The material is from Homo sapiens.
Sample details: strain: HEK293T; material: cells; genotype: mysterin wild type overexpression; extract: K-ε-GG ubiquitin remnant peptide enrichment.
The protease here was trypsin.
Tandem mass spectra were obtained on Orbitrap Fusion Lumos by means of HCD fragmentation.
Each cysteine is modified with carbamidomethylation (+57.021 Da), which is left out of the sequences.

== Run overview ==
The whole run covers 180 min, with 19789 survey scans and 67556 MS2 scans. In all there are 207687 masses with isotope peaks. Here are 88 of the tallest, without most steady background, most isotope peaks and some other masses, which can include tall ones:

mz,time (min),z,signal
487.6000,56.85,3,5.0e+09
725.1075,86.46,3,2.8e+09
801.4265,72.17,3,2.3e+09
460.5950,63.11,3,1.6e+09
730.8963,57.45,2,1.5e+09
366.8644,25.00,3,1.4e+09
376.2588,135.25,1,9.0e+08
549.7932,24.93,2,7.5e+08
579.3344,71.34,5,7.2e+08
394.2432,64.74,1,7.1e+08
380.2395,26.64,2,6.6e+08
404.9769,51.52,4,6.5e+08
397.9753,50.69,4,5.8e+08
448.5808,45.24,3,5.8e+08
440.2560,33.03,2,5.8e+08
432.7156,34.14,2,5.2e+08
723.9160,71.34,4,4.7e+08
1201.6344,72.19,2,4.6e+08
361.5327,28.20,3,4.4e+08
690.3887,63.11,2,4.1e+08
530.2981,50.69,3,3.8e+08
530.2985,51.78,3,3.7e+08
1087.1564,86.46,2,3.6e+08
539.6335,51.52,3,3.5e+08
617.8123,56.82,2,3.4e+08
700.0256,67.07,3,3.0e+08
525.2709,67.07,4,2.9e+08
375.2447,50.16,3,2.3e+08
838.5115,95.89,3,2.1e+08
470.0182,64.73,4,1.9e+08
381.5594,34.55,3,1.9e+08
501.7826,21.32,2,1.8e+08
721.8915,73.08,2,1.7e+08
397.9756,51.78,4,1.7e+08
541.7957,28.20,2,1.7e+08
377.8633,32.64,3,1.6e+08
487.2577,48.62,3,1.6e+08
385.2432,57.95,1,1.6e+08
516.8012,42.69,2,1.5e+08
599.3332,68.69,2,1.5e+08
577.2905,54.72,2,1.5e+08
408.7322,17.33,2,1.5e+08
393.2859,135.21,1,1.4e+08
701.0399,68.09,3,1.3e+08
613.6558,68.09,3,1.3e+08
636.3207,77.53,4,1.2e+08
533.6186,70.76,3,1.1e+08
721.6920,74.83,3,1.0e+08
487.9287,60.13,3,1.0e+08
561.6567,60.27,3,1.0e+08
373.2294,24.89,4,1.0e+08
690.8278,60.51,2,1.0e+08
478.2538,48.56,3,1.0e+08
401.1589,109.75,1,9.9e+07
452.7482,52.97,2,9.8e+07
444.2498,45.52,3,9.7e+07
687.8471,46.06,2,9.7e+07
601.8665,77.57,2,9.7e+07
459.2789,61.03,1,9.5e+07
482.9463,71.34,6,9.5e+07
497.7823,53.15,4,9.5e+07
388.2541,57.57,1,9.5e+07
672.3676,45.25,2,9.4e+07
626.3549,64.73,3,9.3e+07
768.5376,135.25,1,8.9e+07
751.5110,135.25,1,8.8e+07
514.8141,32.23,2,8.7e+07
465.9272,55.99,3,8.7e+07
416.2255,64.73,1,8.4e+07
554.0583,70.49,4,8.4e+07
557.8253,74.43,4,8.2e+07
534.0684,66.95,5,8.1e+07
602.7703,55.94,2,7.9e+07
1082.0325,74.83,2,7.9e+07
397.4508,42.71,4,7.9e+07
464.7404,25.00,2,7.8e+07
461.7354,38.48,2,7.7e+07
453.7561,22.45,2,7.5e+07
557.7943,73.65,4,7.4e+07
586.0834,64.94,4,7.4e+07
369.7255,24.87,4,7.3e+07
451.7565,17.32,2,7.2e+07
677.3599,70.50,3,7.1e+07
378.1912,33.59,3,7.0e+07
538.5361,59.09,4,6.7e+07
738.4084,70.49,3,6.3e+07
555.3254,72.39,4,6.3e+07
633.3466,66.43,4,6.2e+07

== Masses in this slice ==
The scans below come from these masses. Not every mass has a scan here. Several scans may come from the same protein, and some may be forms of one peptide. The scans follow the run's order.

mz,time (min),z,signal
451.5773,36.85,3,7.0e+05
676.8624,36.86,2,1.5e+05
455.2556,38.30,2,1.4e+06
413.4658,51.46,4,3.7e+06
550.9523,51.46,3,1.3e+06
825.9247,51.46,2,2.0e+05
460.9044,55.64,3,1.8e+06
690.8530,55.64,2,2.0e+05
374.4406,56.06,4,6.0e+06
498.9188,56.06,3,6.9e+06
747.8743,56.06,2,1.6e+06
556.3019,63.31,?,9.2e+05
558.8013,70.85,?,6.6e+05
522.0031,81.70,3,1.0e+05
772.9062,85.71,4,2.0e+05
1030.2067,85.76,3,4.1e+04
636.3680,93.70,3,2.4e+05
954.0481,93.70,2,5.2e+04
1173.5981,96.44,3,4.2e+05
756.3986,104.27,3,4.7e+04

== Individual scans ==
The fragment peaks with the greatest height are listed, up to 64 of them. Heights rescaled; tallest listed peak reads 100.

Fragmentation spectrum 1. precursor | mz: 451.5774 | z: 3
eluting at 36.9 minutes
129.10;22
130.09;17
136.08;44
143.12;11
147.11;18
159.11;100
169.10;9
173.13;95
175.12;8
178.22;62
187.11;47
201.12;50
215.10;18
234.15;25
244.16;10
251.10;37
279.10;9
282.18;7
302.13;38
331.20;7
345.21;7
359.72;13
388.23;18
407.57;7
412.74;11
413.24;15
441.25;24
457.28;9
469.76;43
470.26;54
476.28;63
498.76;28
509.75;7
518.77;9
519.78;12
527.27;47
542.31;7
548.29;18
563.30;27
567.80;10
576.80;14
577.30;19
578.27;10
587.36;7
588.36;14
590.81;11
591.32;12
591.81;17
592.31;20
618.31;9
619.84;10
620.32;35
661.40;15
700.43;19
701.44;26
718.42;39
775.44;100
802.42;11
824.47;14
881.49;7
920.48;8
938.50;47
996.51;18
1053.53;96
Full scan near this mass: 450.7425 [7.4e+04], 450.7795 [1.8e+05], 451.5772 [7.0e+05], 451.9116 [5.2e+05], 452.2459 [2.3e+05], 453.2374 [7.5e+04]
Annotation:
mz,ion
129.10,y1-H2O+
130.09,y1-NH3+
136.08,Imm-Y
147.11,y1+
159.11,internal SV-CO
169.10,internal SV-H2O
173.13,a2+
187.11,internal SV
201.12,b2+
215.10,internal VD
234.15,y2+
251.10,internal DY-CO
279.10,internal DY
282.18,b3-H2O+
302.13,internal SVD
359.72,y4++
388.23,y5++
469.76,y6++
476.28,y3+
527.27,y7++
542.31,internal GK(+114.04)K(+114.04)
567.80,y8-H2O++
576.80,y8++
577.30,y8++ iso1
620.32,y9++
718.42,y4+
775.44,y5+
920.48,y6-H2O+
938.50,y6+
1053.53,y7+
Match: LSVDYGK(+114.04)K(+114.04)SK
Probability: 85%
Runners-up: anything else, probability 15%

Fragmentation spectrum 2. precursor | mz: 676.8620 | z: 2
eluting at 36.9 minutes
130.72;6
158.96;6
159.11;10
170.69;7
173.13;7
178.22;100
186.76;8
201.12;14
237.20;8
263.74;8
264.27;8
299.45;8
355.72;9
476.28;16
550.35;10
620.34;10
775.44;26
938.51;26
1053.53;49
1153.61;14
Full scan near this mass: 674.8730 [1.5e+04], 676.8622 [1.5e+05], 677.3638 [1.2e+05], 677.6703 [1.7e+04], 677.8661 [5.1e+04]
The same neutral mass as scan 1, at another charge and at about the same time. The peaks in common include scan 1's b2+, y3+, y5+, y6+ and y7+.
Annotation:
mz,ion
173.13,a2+
201.12,b2+
476.28,y3+
775.44,y5+
938.51,y6+
1053.53,y7+
Match: LSVDYGK(+114.04)K(+114.04)SK
Probability: 80%
Runners-up: LSVDYGK(+114.04)KSK(+114.04), probability 10%
The doubt is over which residue is modified.

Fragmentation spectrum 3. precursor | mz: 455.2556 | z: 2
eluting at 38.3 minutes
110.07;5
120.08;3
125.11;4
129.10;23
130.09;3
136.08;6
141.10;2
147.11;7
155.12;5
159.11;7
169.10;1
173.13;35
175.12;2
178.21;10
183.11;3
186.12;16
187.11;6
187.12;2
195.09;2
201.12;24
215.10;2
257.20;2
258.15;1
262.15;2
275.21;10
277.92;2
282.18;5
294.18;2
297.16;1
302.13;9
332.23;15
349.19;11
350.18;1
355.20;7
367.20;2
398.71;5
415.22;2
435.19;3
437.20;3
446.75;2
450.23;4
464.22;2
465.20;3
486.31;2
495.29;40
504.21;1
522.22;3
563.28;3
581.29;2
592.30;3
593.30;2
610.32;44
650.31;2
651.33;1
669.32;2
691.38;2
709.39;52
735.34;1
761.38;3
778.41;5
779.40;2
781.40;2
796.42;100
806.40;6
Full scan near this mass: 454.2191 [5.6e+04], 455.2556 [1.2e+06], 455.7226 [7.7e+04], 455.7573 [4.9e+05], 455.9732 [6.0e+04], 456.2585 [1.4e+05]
Relative to scan 1, this peptide measures about 443.21 Da lighter. Shared peaks include scan 1's b2+ and y1+. Shifted by that mass, divided by the ion's charge: scan 1's y4+ to 275.21 (y2+ here), y5+ to 332.23 (y3+ here), y6+ to 495.29 (y4+ here), y7+ to 610.32 (y5+ here), y8++ to 355.20 (y6++ here).
Annotation:
mz,ion
129.10,y1-H2O+
130.09,y1-NH3+
136.08,Imm-Y
147.11,y1+
159.11,internal SV-CO
169.10,internal SV-H2O
173.13,a2+
183.11,b2-H2O+
186.12,internal GK
187.11,internal SV
201.12,b2+
215.10,internal VD
257.20,y2-H2O+
275.21,y2+
282.18,b3-H2O+
302.13,internal SVD
332.23,y3+
349.19,internal YGK
355.20,y6++
398.71,y7++
415.22,b4+
435.19,internal VDYG
446.75,parent-NH3++
464.22,internal DYGK
495.29,y4+
593.30,y5-NH3+
610.32,y5+
691.38,y6-H2O+
709.39,y6+
778.41,y7-H2O+
779.40,y7-NH3+
796.42,y7+
Match: LSVDYGKK
Probability: 99%

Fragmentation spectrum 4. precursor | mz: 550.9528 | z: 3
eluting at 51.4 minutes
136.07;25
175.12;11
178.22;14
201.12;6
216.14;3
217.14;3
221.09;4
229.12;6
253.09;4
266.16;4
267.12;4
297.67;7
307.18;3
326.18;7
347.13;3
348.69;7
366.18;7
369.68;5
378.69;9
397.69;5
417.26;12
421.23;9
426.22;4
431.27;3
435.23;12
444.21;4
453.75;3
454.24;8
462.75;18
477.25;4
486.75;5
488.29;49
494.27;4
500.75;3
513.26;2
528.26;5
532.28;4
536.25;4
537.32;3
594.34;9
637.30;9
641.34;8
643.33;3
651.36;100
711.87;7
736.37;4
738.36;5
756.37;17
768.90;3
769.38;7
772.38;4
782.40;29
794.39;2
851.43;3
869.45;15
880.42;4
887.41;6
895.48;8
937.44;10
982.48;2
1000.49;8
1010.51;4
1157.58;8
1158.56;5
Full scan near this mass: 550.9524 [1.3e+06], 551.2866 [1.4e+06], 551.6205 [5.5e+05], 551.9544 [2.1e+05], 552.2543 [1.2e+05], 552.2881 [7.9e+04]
Annotation:
mz,ion
136.07,Imm-Y
175.12,y1+
201.12,a2+
229.12,b2+
253.09,internal DH
266.16,internal HK
326.18,y4++
366.18,b3+
369.68,b6-H2O++
378.69,b6++
417.26,y2+
426.22,b7-H2O++
435.23,b7++
488.29,y3+
494.27,b4+
500.75,b8++
528.26,internal DHKF
641.34,b5+
651.36,y4+
711.87,y10++
738.36,b6-H2O+
756.37,b6+
769.38,y11++
782.40,y5+
869.45,b7+
895.48,y6+
982.48,b8-H2O+
1000.49,b8+
1010.51,y7+
1157.58,y8+
Match: LDHKFDLMYAK(+114.04)R
Probability: 99%

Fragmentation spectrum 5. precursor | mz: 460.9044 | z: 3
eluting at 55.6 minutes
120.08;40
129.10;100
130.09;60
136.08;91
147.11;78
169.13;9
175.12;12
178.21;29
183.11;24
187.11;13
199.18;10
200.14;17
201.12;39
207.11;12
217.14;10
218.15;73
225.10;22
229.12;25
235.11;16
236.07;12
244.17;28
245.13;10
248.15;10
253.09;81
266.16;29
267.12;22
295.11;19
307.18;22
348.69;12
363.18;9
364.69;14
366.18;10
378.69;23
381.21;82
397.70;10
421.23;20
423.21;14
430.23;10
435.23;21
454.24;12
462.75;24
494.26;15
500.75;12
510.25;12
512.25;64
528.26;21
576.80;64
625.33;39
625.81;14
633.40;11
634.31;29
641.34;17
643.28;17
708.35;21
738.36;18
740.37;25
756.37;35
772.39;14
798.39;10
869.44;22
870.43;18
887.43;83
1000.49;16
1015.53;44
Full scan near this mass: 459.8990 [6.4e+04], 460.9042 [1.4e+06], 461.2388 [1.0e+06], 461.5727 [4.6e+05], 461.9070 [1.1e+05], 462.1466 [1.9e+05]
Against scan 4, this peptide measures about 270.15 Da lighter. The peaks in common include that scan's b2+, b5+, b6+, b6++, b7+, b7++, b8+ and b8++. Shifted by that mass: scan 4's y2+ to 147.11 (y1+ here), y3+ to 218.15 (y2+ here), y4+ to 381.21 (y3+ here), y5+ to 512.25 (y4+ here), y6+ to 625.33 (y5+ here).
Annotation:
mz,ion
120.08,Imm-F
129.10,y1-H2O+
130.09,y1-NH3+
136.08,Imm-Y
147.11,y1+
200.14,y2-H2O+
201.12,a2+
207.11,internal YA-CO
217.14,internal LM-CO
218.15,y2+
225.10,internal DH-CO
229.12,b2+
235.11,internal YA
245.13,internal LM
253.09,internal DH
266.16,internal HK
267.12,internal MY-CO
295.11,internal MY
378.69,b6++
381.21,y3+
423.21,y10+++
435.23,b7++
500.75,b8++
512.25,y4+
528.26,internal DHKF
576.80,y9++
625.33,y5+
634.31,y10++
641.34,b5+
738.36,b6-H2O+
740.37,y6+
756.37,b6+
869.44,b7+
887.43,y7+
1000.49,b8+
1015.53,y8+
Match: LDHKFDLMYAK
Probability: 99%

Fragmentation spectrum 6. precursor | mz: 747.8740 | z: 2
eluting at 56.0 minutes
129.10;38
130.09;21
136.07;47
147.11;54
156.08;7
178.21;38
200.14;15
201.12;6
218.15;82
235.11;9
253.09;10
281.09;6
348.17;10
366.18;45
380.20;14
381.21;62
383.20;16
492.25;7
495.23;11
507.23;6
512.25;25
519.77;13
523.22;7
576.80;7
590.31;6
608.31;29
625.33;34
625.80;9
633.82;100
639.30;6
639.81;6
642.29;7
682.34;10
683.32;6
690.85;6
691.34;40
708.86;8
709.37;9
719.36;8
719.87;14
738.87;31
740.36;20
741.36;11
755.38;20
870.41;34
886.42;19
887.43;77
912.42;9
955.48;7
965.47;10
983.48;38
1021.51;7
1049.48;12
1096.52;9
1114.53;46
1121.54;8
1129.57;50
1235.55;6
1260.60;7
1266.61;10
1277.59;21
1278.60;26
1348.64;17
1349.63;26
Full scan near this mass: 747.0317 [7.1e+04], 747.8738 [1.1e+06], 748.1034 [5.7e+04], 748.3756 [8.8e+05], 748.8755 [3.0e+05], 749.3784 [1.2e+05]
Relative to scan 5, the neutral mass is about 114.04 Da heavier. The peaks in common include scan 5's y1+, y2+, y3+, y4+, y5+, y6+ and y7+. Shifted by that mass, divided by the ion's charge: scan 5's b5+ to 755.38, b6+ to 870.41, b7+ to 983.48, b7++ to 492.25, b8+ to 1114.53.
Annotation:
mz,ion
129.10,y1-H2O+
130.09,y1-NH3+
136.07,Imm-Y
147.11,y1+
200.14,y2-H2O+
201.12,a2+
218.15,y2+
235.11,internal YA
253.09,internal DH
348.17,b3-H2O+
366.18,b3+
380.20,internal HK(+114.04)
381.21,y3+
492.25,b7++
495.23,y4-NH3+
512.25,y4+
523.22,internal DLMY
590.31,b4-H2O+
608.31,b4+
625.33,y5+
633.82,y9++
639.30,b9++
738.87,parent-H2O++
740.36,y6+
755.38,b5+
870.41,b6+
887.43,y7+
965.47,b7-H2O+
983.48,b7+
1096.52,b8-H2O+
1114.53,b8+
1129.57,y8+
1277.59,b9+
1278.60,b9+ iso1
1348.64,b10+
1349.63,b10+ iso1
Match: LDHK(+114.04)FDLMYAK
Probability: 99%

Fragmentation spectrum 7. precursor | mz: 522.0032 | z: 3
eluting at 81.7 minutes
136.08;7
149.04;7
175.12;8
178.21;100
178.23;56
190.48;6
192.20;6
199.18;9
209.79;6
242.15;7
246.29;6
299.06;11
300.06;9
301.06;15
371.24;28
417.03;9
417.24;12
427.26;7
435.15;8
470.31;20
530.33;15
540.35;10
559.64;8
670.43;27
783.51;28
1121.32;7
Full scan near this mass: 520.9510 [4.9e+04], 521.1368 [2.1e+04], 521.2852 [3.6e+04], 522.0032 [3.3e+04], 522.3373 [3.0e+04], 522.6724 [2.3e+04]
Annotation:
mz,ion
175.12,y1+
242.15,b3+
371.24,y3+
427.26,internal LAK(+114.04)
470.31,y4+
540.35,internal ILAK(+114.04)
670.43,y6+
783.51,y7+
Match: GAIILAK(+114.04)LSIVPVR
Probability: 90%

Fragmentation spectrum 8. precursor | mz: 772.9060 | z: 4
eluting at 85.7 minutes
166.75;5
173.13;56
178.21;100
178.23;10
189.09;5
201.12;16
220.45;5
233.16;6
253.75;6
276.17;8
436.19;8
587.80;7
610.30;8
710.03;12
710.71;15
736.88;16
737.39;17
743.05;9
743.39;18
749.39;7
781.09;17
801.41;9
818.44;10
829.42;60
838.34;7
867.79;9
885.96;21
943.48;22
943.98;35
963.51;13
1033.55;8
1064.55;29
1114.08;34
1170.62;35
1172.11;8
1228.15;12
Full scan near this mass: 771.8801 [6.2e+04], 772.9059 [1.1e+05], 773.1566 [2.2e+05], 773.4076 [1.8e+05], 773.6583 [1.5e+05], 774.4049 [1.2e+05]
Annotation:
mz,ion
173.13,a2+
201.12,b2+
276.17,y2+
436.19,internal SSNF
587.80,y10++
710.03,y18+++
736.88,y13++
737.39,y13++ iso1
743.05,y19+++
749.39,b7+
818.44,y21+++
829.42,y15++
885.96,y16++
943.48,y17++
943.98,y17++ iso1
963.51,y25+++
1064.55,y18++
1114.08,y19++
1170.62,y20++
Match: SLSSNFILVK(+114.04)DLGQGIQNSVTDRPETR
Probability: 90%

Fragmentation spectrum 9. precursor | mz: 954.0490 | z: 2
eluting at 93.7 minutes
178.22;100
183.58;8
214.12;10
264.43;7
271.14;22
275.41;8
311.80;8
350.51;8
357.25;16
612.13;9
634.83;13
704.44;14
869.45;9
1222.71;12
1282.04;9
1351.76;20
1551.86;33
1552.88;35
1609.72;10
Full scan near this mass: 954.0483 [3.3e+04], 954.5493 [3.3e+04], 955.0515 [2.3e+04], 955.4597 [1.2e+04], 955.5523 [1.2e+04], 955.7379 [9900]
Annotation:
mz,ion
357.25,y3+
704.44,y6+
1222.71,y10+
1351.76,y11+
1551.86,y13+
Match: IK(+114.04)SLEEIYLFSLPIK
Probability: 90%

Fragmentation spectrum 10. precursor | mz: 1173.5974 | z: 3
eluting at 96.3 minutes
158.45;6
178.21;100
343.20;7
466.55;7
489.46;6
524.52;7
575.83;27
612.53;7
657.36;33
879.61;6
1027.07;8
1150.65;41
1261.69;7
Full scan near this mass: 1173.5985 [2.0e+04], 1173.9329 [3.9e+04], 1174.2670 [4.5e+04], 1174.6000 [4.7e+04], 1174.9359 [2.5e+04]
Annotation:
mz,ion
343.20,b3+
575.83,y12++
657.36,y7+
1150.65,y12+
1261.69,y13-NH3+
Match: TIQFVDWCPTGFK(+114.04)VGINYQPPTVVPGGDLAK
Probability: 60%
Runners-up: anything else, probability 40%

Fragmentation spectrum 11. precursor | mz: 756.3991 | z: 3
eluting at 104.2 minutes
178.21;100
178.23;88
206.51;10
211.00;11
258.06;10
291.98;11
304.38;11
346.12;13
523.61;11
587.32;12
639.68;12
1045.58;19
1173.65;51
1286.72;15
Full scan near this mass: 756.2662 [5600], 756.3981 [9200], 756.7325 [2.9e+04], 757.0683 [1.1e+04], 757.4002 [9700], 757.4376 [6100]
Annotation:
mz,ion
346.12,b3+
587.32,y10++
1045.58,y8+
1173.65,y10+
1286.72,y11+
Match: ESEIIDFFLGASLK(+114.04)DEVLK
Probability: 50%
Runners-up: ESEIIDFFLGASLKDEVLK(+114.04), probability 10%; anything else, probability 40%
The doubt is over which residue is modified.

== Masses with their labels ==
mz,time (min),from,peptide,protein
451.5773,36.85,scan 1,LSVDYGK(+114.04)K(+114.04)SK,TUBA1A (or a close relative)
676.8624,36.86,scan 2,LSVDYGK(+114.04)K(+114.04)SK (site uncertain),TUBA1A (or a close relative)
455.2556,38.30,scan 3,LSVDYGKK,TUBA1A (or a close relative)
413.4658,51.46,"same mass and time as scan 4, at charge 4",LDHKFDLMYAK(+114.04)R,TUBA1A (or a close relative)
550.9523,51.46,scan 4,LDHKFDLMYAK(+114.04)R,TUBA1A (or a close relative)
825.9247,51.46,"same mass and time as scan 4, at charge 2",LDHKFDLMYAK(+114.04)R,TUBA1A (or a close relative)
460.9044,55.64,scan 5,LDHKFDLMYAK,TUBA1A (or a close relative)
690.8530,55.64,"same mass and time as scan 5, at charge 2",LDHKFDLMYAK,TUBA1A (or a close relative)
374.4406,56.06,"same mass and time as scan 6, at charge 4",LDHK(+114.04)FDLMYAK,TUBA1A (or a close relative)
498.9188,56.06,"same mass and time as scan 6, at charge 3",LDHK(+114.04)FDLMYAK,TUBA1A (or a close relative)
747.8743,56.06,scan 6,LDHK(+114.04)FDLMYAK,TUBA1A (or a close relative)
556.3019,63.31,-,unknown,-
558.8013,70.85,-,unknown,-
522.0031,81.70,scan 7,GAIILAK(+114.04)LSIVPVR,RPS2
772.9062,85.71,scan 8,SLSSNFILVK(+114.04)DLGQGIQNSVTDRPETR,RSC1A1
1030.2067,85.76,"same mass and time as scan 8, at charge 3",SLSSNFILVK(+114.04)DLGQGIQNSVTDRPETR,RSC1A1
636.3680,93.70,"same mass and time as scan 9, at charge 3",IK(+114.04)SLEEIYLFSLPIK,RPS2
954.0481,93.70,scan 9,IK(+114.04)SLEEIYLFSLPIK,RPS2
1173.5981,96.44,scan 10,TIQFVDWCPTGFK(+114.04)VGINYQPPTVVPGGDLAK (uncertain),"TUBA1A (or a close relative), if the peptide is right"
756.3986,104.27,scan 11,ESEIIDFFLGASLK(+114.04)DEVLK (uncertain),"RPS2, if the peptide is right"

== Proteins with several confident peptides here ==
- Scans 1, 2, 3, 4, 5 and 6: 4 peptides of Tubulin alpha-1A chain (TUBA1A, Q71U36). These scans cover residues 157-166 and 391-402 of its 451 residues. Each could also come from a close relative. Scan 10 may belong here too.
- Scans 7 and 9: 2 peptides of Small ribosomal subunit protein uS5 (RPS2, P15880). These scans cover residues 75-89 and 153-166 of its 293 residues. Scan 11 may belong here too.